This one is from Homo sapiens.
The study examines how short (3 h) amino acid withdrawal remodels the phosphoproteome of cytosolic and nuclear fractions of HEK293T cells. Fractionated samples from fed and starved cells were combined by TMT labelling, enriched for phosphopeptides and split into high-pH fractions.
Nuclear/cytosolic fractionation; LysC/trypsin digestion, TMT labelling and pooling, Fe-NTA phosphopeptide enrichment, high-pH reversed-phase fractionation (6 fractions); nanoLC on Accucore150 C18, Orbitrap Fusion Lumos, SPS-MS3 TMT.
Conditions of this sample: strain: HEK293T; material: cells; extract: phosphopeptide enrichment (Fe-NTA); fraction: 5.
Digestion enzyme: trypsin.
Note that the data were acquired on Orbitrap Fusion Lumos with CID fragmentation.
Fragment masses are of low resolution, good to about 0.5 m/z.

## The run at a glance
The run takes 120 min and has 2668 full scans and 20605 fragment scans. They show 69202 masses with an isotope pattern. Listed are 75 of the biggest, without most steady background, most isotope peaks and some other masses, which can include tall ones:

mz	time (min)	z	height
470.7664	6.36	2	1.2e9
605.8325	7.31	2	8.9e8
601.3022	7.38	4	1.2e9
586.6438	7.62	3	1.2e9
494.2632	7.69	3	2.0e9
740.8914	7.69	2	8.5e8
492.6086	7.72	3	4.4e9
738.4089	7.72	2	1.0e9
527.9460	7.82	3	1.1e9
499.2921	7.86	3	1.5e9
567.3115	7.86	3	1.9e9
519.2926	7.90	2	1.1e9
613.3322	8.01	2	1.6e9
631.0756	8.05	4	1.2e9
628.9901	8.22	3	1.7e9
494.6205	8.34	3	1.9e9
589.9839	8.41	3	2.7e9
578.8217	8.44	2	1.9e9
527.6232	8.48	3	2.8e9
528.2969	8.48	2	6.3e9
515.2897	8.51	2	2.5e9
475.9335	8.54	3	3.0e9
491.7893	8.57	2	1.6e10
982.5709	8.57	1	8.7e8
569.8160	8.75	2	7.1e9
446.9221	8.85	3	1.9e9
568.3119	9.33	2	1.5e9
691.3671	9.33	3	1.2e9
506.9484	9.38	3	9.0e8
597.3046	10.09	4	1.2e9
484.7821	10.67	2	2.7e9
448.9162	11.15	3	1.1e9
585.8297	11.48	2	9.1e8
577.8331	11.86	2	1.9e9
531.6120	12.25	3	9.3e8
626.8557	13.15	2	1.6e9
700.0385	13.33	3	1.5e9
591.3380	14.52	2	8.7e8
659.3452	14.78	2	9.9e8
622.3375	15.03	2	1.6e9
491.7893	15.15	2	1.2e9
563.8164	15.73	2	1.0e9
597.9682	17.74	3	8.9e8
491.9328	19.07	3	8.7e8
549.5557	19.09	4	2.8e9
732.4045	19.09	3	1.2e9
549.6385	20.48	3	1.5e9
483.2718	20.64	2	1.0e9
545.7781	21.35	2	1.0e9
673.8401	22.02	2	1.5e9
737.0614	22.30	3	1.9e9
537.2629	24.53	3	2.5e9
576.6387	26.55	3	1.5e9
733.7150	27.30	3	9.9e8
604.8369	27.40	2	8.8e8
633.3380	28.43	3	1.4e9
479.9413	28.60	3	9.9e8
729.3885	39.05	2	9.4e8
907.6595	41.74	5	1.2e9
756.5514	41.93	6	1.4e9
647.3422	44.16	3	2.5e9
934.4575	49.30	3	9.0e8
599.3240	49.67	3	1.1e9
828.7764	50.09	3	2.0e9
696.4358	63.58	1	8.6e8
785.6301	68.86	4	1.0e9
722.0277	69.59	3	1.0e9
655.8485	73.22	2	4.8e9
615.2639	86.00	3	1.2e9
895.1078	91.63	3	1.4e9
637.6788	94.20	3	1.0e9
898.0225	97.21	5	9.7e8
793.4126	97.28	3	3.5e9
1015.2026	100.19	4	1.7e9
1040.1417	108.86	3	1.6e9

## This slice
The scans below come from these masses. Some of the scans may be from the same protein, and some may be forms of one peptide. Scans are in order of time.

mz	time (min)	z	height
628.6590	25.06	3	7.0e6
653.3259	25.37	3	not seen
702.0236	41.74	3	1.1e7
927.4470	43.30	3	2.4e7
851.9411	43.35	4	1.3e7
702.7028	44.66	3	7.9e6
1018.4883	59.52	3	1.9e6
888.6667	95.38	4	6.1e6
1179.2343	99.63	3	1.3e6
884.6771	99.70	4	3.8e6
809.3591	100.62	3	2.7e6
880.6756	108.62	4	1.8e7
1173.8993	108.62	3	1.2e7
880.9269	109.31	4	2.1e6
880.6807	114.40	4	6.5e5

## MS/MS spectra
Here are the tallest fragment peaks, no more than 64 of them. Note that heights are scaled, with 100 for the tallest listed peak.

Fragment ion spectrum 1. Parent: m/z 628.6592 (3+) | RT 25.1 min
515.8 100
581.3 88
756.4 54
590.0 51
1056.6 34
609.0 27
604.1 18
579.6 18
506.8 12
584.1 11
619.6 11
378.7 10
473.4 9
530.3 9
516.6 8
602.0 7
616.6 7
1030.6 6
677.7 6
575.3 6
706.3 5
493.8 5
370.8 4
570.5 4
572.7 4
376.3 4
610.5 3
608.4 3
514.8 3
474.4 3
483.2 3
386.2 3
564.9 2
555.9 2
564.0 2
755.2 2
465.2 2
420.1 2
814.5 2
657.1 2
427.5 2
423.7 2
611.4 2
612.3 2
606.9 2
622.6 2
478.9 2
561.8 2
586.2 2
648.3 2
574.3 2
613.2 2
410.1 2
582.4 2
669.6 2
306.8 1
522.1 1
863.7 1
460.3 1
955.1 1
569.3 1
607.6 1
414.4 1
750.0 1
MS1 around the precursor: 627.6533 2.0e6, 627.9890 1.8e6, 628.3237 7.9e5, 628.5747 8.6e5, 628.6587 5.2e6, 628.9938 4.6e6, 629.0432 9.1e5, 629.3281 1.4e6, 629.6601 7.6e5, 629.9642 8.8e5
Possible peptides: {"[+229.1629]-RPESFTT[+79.9663]PEGPK[+229.1629]": 0.90, "[+229.1629]-RPESFT[+79.9663]TPEGPK[+229.1629]": 0.05}
From: Histone RNA hairpin-binding protein (SLBP, Q14493)
Annotation, assuming the first: 376.3 (y1); 378.7 (y5 2+); 386.2 (b1); 473.4 (y2); 483.2 (b2); 515.8 (b7-H3PO4 2+); 530.3 (y3); 555.9 (b7-H2O 2+); 604.1 (b8-H2O 2+); 756.4 (y5); 1030.6 (b7-H3PO4)

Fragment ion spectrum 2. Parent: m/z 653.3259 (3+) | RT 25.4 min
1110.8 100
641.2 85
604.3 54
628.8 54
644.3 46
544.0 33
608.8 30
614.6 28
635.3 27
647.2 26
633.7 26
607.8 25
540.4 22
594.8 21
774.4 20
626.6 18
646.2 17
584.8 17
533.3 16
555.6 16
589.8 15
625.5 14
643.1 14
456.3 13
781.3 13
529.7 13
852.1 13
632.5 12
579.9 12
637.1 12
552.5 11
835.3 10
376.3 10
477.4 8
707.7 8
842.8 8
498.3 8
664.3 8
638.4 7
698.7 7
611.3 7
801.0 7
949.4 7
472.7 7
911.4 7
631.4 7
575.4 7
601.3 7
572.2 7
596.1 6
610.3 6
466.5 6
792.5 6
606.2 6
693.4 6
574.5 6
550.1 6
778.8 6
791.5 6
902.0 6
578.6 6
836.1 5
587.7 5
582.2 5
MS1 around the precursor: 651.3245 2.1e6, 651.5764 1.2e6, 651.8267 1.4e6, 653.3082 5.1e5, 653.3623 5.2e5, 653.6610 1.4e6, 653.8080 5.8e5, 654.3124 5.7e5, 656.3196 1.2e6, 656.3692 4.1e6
Possible peptides: {"[+229.1629]-NSLPAS[+79.9663]PAHQLSSSPR": 0.95}
From: Histone-lysine N-methyltransferase, H3 lysine-79 specific (DOT1L, Q8TEK3)
Annotation: 456.3 (y8 2+); 533.3 (y5); 540.4 (y10 2+); 544.0 (b9-H3PO4 2+ or b3); 607.8 (b10-H3PO4 2+); 610.3 (y12-H3PO4 2+); 641.2 (b4); 646.2 (y6); 664.3 (b11-H3PO4 2+); 707.7 (y13 2+ or b12-H3PO4 2+); 774.4 (y7); 781.3 (b6-H3PO4); 911.4 (y8); 949.4 (b8-H3PO4)

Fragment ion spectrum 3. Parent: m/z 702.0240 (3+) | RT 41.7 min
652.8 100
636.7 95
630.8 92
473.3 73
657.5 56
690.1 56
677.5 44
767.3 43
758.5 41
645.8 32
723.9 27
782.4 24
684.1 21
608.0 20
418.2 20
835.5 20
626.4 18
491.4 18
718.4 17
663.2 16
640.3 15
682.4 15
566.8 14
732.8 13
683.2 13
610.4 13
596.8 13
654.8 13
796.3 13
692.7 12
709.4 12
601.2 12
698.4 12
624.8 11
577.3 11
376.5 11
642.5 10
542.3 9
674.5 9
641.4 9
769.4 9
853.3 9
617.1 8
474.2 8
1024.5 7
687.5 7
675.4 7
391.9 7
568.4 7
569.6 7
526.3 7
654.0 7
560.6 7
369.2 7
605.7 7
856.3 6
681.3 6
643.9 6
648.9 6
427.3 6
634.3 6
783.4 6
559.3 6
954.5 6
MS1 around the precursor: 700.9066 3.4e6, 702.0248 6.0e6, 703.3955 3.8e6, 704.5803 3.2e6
Possible peptides: {"[+229.1629]-RAS[+79.9663]AGTPSLSAGVS[+79.9663]PK[+229.1629]": 0.55, "[+229.1629]-RASAGT[+79.9663]PSLSAGVS[+79.9663]PK[+229.1629]": 0.45}
From: Histone-lysine N-methyltransferase, H3 lysine-79 specific (DOT1L, Q8TEK3)
Annotation, assuming the first: 376.5 (y1); 473.3 (y2); 474.2 (y2 isotope); 526.3 (b3-H3PO4); 542.3 (y3-H3PO4); 605.7 (b11-H3PO4 2+); 610.4 (b10-H2O 2+); 626.4 (y10 2+); 634.3 (b12-H3PO4 2+); 640.3 (y3); 645.8 (b11-H2O 2+); 654.8 (b11 2+); 674.5 (b12-H2O 2+); 698.4 (y5-H3PO4); 723.9 (b13-H2O 2+); 732.8 (b13 2+); 767.3 (b14-H3PO4 2+); 769.4 (y6-H3PO4); 796.3 (y5); 853.3 (b6); 954.5 (y7)

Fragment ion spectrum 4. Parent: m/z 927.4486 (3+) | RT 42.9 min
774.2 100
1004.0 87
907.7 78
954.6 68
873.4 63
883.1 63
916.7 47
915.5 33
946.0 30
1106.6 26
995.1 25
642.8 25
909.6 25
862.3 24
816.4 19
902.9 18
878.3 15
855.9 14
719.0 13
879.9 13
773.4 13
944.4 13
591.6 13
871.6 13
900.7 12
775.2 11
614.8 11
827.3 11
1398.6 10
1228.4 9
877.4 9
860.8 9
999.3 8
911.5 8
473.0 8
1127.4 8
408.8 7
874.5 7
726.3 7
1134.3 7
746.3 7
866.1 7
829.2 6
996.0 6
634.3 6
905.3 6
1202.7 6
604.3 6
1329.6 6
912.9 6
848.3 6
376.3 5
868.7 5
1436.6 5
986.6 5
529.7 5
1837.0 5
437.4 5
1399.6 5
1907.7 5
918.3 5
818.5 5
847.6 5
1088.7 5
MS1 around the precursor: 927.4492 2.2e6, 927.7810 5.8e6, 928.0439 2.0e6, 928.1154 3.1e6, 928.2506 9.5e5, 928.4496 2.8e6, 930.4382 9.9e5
Possible peptides: {"[+229.1629]-NEMGIPQQTTS[+79.9663]PENAGPQNTK[+229.1629]": 0.98}
From: Disks large-associated protein 5 (DLGAP5, Q15398)
Annotation: 376.3 (y1); 408.8 (y5 2+); 437.4 (y6 2+); 529.7 (y8 2+); 604.3 (b3); 614.8 (b9 2+); 642.8 (y10 2+); 726.3 (y11 2+); 746.3 (a5); 774.2 (b5); 775.2 (b5 isotope); 816.4 (y5); 818.5 (y13-H2O 2+); 827.3 (y13 2+); 862.3 (b13 2+); 871.6 (b6); 873.4 (y6); 874.5 (y6 isotope); 905.3 (b15-H3PO4 2+); 944.4 (y7); 954.6 (b15 2+); 995.1 (y16-H2O 2+); 999.3 (b7); 1004.0 (y16 2+); 1127.4 (b8); 1228.4 (b9); 1329.6 (b10); 1398.6 (b11-H3PO4); 1399.6 (b11-H3PO4 isotope); 1907.7 (b15)

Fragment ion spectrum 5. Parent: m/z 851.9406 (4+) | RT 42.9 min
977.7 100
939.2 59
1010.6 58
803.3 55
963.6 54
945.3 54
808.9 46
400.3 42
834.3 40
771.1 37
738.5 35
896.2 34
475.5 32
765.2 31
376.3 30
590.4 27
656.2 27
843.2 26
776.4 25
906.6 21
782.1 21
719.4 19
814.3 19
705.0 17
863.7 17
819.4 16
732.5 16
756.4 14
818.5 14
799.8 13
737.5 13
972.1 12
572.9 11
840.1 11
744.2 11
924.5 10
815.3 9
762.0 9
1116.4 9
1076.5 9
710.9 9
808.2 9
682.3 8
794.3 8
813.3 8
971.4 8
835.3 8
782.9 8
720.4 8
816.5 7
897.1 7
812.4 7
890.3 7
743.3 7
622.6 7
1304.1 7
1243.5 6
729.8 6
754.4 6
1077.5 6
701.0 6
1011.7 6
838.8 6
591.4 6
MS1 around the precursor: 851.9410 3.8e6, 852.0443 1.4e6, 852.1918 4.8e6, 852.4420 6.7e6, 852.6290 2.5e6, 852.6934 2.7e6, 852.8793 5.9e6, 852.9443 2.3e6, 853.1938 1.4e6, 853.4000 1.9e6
Possible peptides: {"[+229.1629]-K[+229.1629]PDGVK[+229.1629]ESTESS[+79.9663]NTTIEDEDVK[+229.1629]": 0.30, "[+229.1629]-K[+229.1629]PDGVK[+229.1629]ESTES[+79.9663]SNTTIEDEDVK[+229.1629]": 0.30, "[+229.1629]-K[+229.1629]PDGVK[+229.1629]ESTESSNT[+79.9663]TIEDEDVK[+229.1629]": 0.15, "[+229.1629]-K[+229.1629]PDGVK[+229.1629]ESTESSNTT[+79.9663]IEDEDVK[+229.1629]": 0.10, "other": 0.15}
From: Calcium/calmodulin-dependent protein kinase type II subunit delta (CAMK2D, Q13557)
Annotation, assuming the first: 376.3 (y1); 400.3 (b3 2+); 475.5 (y2); 590.4 (y3); 591.4 (y3 isotope); 719.4 (y4); 720.4 (y4 isotope); 765.2 (b8 2+); 834.3 (y5); 835.3 (y5 isotope); 896.2 (b18 3+); 939.2 (y14 2+ or b19 3+); 963.6 (y6); 977.7 (b20 3+); 1010.6 (b21 3+); 1076.5 (y7); 1077.5 (y7 isotope); 1116.4 (b15-H3PO4 2+); 1304.1 (y19 2+)

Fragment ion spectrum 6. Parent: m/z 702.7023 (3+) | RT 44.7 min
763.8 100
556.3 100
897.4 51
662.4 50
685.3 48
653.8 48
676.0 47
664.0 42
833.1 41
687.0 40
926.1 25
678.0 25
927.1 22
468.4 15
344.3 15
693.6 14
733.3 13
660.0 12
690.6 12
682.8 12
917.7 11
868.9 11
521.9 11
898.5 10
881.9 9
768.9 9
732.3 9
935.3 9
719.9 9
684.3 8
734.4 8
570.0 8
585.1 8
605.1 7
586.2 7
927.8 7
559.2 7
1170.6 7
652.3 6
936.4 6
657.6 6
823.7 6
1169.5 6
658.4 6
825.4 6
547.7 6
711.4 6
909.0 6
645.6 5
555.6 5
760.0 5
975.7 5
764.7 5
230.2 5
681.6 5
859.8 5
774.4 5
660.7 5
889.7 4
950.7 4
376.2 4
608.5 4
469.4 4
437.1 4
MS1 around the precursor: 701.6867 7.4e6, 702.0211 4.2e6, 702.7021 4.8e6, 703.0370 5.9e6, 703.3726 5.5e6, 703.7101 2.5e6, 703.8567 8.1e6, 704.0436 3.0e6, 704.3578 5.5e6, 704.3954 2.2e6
Possible peptides: no confident match

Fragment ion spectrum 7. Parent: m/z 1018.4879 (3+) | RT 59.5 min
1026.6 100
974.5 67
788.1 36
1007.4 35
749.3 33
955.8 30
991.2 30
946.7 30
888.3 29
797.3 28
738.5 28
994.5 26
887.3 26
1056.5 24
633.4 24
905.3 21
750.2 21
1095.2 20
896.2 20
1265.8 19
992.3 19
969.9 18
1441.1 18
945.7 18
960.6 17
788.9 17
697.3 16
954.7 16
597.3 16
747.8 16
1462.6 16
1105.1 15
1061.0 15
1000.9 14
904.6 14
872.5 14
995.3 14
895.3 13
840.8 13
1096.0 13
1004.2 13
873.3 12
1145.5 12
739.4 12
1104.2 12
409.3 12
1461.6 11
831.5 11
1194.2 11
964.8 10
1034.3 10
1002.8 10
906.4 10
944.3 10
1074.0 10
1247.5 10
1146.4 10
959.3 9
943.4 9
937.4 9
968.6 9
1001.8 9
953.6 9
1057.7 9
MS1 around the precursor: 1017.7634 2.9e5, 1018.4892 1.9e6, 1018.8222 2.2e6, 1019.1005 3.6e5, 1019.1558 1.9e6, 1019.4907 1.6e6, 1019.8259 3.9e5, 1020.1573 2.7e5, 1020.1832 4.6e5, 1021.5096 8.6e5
Possible peptides: {"[+229.1629]-NQTALDALHAQTVSQTAASS[+79.9663]PQDAYR": 0.80, "[+229.1629]-NQTALDALHAQTVSQTAAS[+79.9663]SPQDAYR": 0.10}
From: Histone-lysine N-methyltransferase, H3 lysine-79 specific (DOT1L, Q8TEK3)
Annotation, assuming the first: 409.3 (y3); 597.3 (b9 2+); 749.3 (y6); 750.2 (y6 isotope); 788.1 (b13-H2O 2+); 797.3 (b13 2+); 831.5 (y15 2+ or b14-H2O 2+); 840.8 (b14 2+); 872.5 (b6); 904.6 (b15 2+); 905.3 (y8-H3PO4); 906.4 (y8-H3PO4 isotope); 943.4 (b7); 1007.4 (y19-H3PO4 2+); 1104.2 (b20-H3PO4 2+); 1145.5 (y10); 1146.4 (y10 isotope); 1265.8 (b22 2+); 1461.6 (y13)

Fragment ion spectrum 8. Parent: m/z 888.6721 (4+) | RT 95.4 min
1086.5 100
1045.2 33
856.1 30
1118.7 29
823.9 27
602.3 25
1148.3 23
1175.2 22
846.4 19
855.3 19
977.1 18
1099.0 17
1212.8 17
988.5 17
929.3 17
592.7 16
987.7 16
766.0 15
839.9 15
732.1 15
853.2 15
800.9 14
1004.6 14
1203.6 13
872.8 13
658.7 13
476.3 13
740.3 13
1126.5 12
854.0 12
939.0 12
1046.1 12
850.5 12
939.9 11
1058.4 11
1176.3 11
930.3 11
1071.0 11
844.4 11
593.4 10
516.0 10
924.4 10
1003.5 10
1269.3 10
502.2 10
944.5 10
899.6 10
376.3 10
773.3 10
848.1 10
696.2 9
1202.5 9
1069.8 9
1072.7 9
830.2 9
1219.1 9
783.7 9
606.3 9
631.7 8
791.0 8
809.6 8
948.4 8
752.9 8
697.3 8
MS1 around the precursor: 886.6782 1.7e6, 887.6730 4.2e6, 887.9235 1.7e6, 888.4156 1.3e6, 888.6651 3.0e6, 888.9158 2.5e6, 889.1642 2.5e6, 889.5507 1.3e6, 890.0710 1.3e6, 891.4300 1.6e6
Possible peptides: {"[+229.1629]-EGISDVVEGM[+15.9949]ELNSSITSQDVLM[+15.9949]SS[+79.9663]PEK[+229.1629]": 0.75, "[+229.1629]-EGISDVVEGM[+15.9949]ELNSSITSQDVLM[+15.9949]S[+79.9663]SPEK[+229.1629]": 0.10}
From: Disks large-associated protein 5 (DLGAP5, Q15398)
Annotation, assuming the first: 376.3 (y1); 602.3 (y3); 823.9 (y12 2+); 830.2 (b6); 853.2 (b14 2+); 856.1 (y5); 929.3 (b7); 930.3 (b7 isotope); 1003.5 (y6); 1058.4 (b8); 1219.1 (y19 2+)

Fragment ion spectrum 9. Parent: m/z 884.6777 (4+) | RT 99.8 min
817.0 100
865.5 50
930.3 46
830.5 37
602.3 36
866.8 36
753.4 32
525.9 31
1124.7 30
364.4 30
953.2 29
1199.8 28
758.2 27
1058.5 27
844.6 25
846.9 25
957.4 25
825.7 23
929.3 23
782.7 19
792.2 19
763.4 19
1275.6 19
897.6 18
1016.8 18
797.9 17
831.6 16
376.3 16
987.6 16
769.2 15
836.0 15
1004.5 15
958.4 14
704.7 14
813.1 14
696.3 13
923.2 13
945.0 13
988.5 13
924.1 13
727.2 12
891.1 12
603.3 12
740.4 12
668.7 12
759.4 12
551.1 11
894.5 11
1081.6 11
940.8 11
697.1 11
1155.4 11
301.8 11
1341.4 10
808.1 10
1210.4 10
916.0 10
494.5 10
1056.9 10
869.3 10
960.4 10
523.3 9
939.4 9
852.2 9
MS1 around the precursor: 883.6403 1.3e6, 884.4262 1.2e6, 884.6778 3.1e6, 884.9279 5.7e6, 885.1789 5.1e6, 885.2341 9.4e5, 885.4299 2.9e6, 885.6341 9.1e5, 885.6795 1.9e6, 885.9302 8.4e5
Possible peptides: {"[+229.1629]-EGISDVVEGM[+15.9949]ELNSSITSQDVLMSS[+79.9663]PEK[+229.1629]": 0.85, "other": 0.15}
From: Disks large-associated protein 5 (DLGAP5, Q15398)
Annotation: 301.8 (y3 2+); 376.3 (y1); 602.3 (y3); 603.3 (y3 isotope); 830.5 (b6); 831.6 (b6 isotope); 844.6 (b14-H2O 2+); 916.0 (y14 2+); 987.6 (y6); 988.5 (y6 isotope); 1004.5 (b17 2+); 1058.5 (b8); 1275.6 (b22 2+)

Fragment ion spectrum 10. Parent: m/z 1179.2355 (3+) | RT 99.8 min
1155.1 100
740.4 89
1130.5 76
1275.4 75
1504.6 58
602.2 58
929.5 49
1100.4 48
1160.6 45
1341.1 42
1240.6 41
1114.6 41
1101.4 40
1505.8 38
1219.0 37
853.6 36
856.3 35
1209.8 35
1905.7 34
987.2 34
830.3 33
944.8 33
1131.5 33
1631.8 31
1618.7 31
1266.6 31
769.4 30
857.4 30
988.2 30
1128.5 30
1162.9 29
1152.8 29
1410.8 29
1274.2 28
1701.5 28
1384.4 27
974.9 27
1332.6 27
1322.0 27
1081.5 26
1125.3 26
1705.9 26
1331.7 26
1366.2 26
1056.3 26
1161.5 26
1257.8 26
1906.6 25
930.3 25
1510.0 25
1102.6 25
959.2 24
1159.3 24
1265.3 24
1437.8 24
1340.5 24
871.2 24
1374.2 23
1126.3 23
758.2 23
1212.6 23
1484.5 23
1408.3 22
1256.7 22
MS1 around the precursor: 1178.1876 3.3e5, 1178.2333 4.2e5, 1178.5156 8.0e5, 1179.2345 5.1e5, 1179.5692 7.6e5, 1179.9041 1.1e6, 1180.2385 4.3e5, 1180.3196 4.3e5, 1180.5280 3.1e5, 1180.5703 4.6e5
The same neutral mass as scan 9, in a different charge state and at about the same time. Recurring here: scan 9's b6, b22 2+, y3 and y6.
Possible peptides: {"[+229.1629]-EGISDVVEGM[+15.9949]ELNSSITSQDVLMSS[+79.9663]PEK[+229.1629]": 0.85, "other": 0.15}
From: Disks large-associated protein 5 (DLGAP5, Q15398)
Annotation: 602.2 (y3); 758.2 (y5-H3PO4); 769.4 (y4); 830.3 (b6); 853.6 (b14 2+); 856.3 (y5); 929.5 (b7); 930.3 (b7 isotope); 959.2 (y15 2+); 987.2 (y6); 1100.4 (y7); 1101.4 (y7 isotope); 1128.5 (y18-H2O 2+); 1209.8 (b21-H2O 2+); 1219.0 (b21 2+); 1275.4 (b22 2+); 1331.7 (b23-H2O 2+); 1341.1 (b23 2+); 1384.4 (b24 2+); 1504.6 (b12 or y25 2+); 1618.7 (b13); 1705.9 (b14); 1905.7 (b16); 1906.6 (b16 isotope)

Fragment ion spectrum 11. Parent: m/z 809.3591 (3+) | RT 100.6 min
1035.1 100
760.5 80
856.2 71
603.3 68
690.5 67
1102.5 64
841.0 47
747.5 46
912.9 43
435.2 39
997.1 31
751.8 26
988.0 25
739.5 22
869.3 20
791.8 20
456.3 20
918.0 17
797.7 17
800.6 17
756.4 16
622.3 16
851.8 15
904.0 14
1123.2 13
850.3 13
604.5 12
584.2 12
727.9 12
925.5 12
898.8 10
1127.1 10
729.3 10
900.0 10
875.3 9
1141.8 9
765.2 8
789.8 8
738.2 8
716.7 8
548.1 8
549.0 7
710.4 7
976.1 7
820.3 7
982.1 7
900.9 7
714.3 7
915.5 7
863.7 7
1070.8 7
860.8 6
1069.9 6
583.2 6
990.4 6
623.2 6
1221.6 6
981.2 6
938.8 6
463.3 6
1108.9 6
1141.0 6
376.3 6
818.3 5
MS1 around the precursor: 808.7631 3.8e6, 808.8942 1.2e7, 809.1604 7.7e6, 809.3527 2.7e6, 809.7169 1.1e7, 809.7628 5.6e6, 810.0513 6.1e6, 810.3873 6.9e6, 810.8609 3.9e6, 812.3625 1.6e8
Possible peptides: unknown

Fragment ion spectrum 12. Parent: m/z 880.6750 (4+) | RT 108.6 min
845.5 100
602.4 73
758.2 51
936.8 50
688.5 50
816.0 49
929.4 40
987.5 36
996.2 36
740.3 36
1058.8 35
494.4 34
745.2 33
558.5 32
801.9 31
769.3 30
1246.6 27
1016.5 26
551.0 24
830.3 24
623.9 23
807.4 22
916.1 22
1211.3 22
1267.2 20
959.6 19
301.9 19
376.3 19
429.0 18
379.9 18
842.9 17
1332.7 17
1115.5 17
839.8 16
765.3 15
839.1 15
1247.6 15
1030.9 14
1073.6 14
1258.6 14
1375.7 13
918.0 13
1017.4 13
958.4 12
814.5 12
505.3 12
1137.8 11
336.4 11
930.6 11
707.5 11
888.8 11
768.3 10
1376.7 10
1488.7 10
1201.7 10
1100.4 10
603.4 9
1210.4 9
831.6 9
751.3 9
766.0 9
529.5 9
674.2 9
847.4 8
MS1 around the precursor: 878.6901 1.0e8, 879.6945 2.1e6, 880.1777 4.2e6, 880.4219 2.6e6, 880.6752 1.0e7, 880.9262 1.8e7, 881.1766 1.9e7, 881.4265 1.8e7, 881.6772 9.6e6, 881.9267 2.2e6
Against scan 9, the neutral mass is about 16.01 Da lighter. Shared peaks include scan 9's b6, y1, y3, y3 2+, y6 and y14 2+. Moved by the same mass, divided by the ion's charge: that scan's b17 2+ to 996.2, b22 2+ to 1267.2.
Possible peptides: {"[+229.1629]-EGISDVVEGMELNSSITSQDVLMSS[+79.9663]PEK[+229.1629]": 0.98}
From: Disks large-associated protein 5 (DLGAP5, Q15398)
Annotation: 301.9 (y3 2+); 336.4 (y4-H3PO4 2+); 376.3 (y1); 379.9 (y5-H3PO4 2+); 429.0 (y5 2+); 494.4 (y6 2+); 505.3 (y2); 529.5 (b3); 551.0 (y7 2+); 558.5 (b9 2+); 602.4 (y3); 603.4 (y3 isotope); 688.5 (b11 2+); 745.2 (b12 2+); 751.3 (y4-H2O); 769.3 (y4); 801.9 (b13 2+); 816.0 (y12 2+); 830.3 (b6); 845.5 (b14 2+); 888.8 (b15 2+); 916.1 (y14 2+); 929.4 (b7); 930.6 (b7 isotope); 936.8 (b16-H2O 2+); 959.6 (y15 2+); 987.5 (y6); 996.2 (b17 2+); 1016.5 (y16 2+); 1100.4 (y7); 1115.5 (b9); 1137.8 (y18 2+); 1201.7 (b21-H2O 2+); 1246.6 (b10); 1247.6 (b10 isotope); 1267.2 (b22 2+); 1332.7 (b23 2+); 1375.7 (b11); 1376.7 (b11 isotope); 1488.7 (b12)

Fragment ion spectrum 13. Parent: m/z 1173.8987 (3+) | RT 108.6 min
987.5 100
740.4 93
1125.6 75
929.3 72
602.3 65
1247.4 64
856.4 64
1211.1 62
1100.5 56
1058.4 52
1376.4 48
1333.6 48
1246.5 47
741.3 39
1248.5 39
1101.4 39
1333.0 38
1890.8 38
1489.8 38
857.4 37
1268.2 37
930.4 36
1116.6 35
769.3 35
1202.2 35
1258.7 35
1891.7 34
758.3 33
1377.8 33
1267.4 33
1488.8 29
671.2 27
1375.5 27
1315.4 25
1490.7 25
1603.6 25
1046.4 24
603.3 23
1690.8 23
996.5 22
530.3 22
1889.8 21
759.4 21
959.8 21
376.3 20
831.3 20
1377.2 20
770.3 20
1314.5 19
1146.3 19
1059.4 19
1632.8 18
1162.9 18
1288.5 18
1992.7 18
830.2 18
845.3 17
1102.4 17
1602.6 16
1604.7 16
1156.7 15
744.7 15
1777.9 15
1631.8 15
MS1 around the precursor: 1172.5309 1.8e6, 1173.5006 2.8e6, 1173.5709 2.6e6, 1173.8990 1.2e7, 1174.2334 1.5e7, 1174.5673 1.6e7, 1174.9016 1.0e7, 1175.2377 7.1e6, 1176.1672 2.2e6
The same neutral mass as scan 12, in a different charge state and at about the same time. Shared peaks include that scan's b22 2+, b23 2+, y1, y3, y4, y6, y7 and y15 2+.
Possible peptides: {"[+229.1629]-EGISDVVEGMELNSSITSQDVLMSS[+79.9663]PEK[+229.1629]": 0.98}
From: Disks large-associated protein 5 (DLGAP5, Q15398)
Annotation: 376.3 (y1); 602.3 (y3); 603.3 (y3 isotope); 671.2 (y4-H3PO4); 758.3 (y5-H3PO4); 759.4 (y5-H3PO4 isotope); 769.3 (y4); 770.3 (y4 isotope); 830.2 (b6); 845.3 (b14 2+); 856.4 (y5); 857.4 (y5 isotope); 929.3 (b7); 930.4 (b7 isotope); 959.8 (y15 2+); 987.5 (y6); 1058.4 (b8); 1059.4 (b8 isotope); 1100.5 (y7); 1101.4 (y7 isotope); 1246.5 (b10); 1267.4 (b22 2+); 1314.5 (y9); 1333.0 (b23 2+); 1375.5 (b11); 1376.4 (b24 2+); 1488.8 (b12); 1602.6 (b13); 1889.8 (b16)

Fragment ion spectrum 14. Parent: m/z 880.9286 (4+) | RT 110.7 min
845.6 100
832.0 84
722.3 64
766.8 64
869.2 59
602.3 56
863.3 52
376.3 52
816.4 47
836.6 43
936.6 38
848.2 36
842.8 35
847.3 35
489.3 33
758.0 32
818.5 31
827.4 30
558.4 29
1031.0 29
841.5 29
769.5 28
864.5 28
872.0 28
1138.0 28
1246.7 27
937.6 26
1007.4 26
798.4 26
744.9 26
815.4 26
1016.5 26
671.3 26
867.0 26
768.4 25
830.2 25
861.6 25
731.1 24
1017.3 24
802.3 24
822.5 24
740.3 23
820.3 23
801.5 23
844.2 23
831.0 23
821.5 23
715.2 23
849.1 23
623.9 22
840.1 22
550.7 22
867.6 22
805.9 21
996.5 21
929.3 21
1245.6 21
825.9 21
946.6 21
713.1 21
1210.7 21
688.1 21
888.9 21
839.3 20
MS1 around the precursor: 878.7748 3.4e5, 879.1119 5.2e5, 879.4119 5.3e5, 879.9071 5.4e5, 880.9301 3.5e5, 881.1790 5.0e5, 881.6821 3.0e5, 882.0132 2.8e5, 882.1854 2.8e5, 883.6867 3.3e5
Possible peptides: {"[+229.1629]-EGISDVVEGMELNSSITSQDVLMSS[+79.9663]PEK[+229.1629] via the M+1 peak": 0.95}
From: Disks large-associated protein 5 (DLGAP5, Q15398)
Annotation: 376.3 (y1); 602.3 (y3); 671.3 (y4-H3PO4); 769.5 (y4); 836.6 (b14-H2O 2+); 845.6 (b14 2+); 867.0 (y14-H3PO4 2+); 888.9 (b15 2+); 936.6 (b16-H2O 2+); 1016.5 (y16 2+); 1138.0 (y18 2+); 1210.7 (b21 2+); 1246.7 (b10)

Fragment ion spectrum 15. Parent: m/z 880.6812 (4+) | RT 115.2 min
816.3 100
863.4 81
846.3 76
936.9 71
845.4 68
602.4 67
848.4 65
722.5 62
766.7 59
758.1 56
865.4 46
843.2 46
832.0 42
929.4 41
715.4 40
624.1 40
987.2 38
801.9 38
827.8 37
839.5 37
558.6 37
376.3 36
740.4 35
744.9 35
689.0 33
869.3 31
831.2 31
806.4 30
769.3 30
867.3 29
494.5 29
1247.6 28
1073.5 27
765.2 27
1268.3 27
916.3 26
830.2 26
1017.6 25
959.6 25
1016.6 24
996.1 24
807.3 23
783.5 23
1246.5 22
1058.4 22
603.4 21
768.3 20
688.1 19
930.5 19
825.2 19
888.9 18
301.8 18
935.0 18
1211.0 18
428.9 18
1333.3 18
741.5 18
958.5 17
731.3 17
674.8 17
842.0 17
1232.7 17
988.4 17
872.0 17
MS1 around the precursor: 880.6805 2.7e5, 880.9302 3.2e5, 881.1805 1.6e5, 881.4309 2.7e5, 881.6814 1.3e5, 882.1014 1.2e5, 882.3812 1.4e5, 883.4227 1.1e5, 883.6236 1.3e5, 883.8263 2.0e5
Same neutral mass as scan 13, in a different charge state, but 7 min later. Shared peaks include scan 13's b7, b8, b10, b14 2+, y1, y3, y4 and y15 2+.
Possible peptides: {"[+229.1629]-EGISDVVEGMELNSSITSQDVLMSS[+79.9663]PEK[+229.1629]": 0.80, "[+229.1629]-EGISDVVEGMELNSSITSQDVLMS[+79.9663]SPEK[+229.1629]": 0.05}
From: Disks large-associated protein 5 (DLGAP5, Q15398)
Annotation, assuming the first: 301.8 (y3 2+); 376.3 (y1); 428.9 (y5 2+); 494.5 (y6 2+); 602.4 (y3); 603.4 (y3 isotope); 731.3 (b5); 765.2 (y11 2+); 769.3 (y4); 830.2 (b6); 845.4 (b14 2+); 888.9 (b15 2+); 916.3 (y14 2+); 929.4 (b7); 930.5 (b7 isotope); 959.6 (y15 2+); 987.2 (y6 or b17-H2O 2+); 996.1 (b17 2+); 1016.6 (y16 2+); 1058.4 (b8); 1073.5 (y17 2+); 1211.0 (b21 2+); 1246.5 (b10)

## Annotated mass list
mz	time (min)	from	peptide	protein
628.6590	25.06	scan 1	[+229.1629]-RPESFTT[+79.9663]PEGPK[+229.1629] (site uncertain)	SLBP
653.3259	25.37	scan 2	[+229.1629]-NSLPAS[+79.9663]PAHQLSSSPR	DOT1L
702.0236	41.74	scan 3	[+229.1629]-RAS[+79.9663]AGTPSLSAGVS[+79.9663]PK[+229.1629] (site uncertain)	DOT1L
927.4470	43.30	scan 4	[+229.1629]-NEMGIPQQTTS[+79.9663]PENAGPQNTK[+229.1629]	DLGAP5
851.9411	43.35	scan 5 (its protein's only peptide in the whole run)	[+229.1629]-K[+229.1629]PDGVK[+229.1629]ESTESS[+79.9663]NTTIEDEDVK[+229.1629] (site uncertain)	CAMK2D (rests on one peptide)
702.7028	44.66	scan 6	unassigned	-
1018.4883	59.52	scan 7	[+229.1629]-NQTALDALHAQTVSQTAASS[+79.9663]PQDAYR (site uncertain)	DOT1L
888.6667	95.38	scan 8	[+229.1629]-EGISDVVEGM[+15.9949]ELNSSITSQDVLM[+15.9949]SS[+79.9663]PEK[+229.1629] (site uncertain)	DLGAP5
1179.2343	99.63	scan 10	[+229.1629]-EGISDVVEGM[+15.9949]ELNSSITSQDVLMSS[+79.9663]PEK[+229.1629]	DLGAP5
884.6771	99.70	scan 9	[+229.1629]-EGISDVVEGM[+15.9949]ELNSSITSQDVLMSS[+79.9663]PEK[+229.1629]	DLGAP5
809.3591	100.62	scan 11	unassigned	-
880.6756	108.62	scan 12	[+229.1629]-EGISDVVEGMELNSSITSQDVLMSS[+79.9663]PEK[+229.1629]	DLGAP5
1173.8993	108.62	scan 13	[+229.1629]-EGISDVVEGMELNSSITSQDVLMSS[+79.9663]PEK[+229.1629]	DLGAP5
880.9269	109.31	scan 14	[+229.1629]-EGISDVVEGMELNSSITSQDVLMSS[+79.9663]PEK[+229.1629] via the M+1 peak	DLGAP5
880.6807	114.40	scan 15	[+229.1629]-EGISDVVEGMELNSSITSQDVLMSS[+79.9663]PEK[+229.1629] (site uncertain)	DLGAP5

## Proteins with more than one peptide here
- Scans 2, 3 and 7: 3 peptides of Histone-lysine N-methyltransferase, H3 lysine-79 specific (DOT1L, Q8TEK3). These scans cover residues 429-454, 996-1011 and 1091-1106 of its 1537 residues.
- Scans 4, 8, 9, 10, 12, 13, 14 and 15: 2 peptides of Disks large-associated protein 5 (DLGAP5, Q15398). These scans cover residues 652-672 and 743-770 of its 846 residues.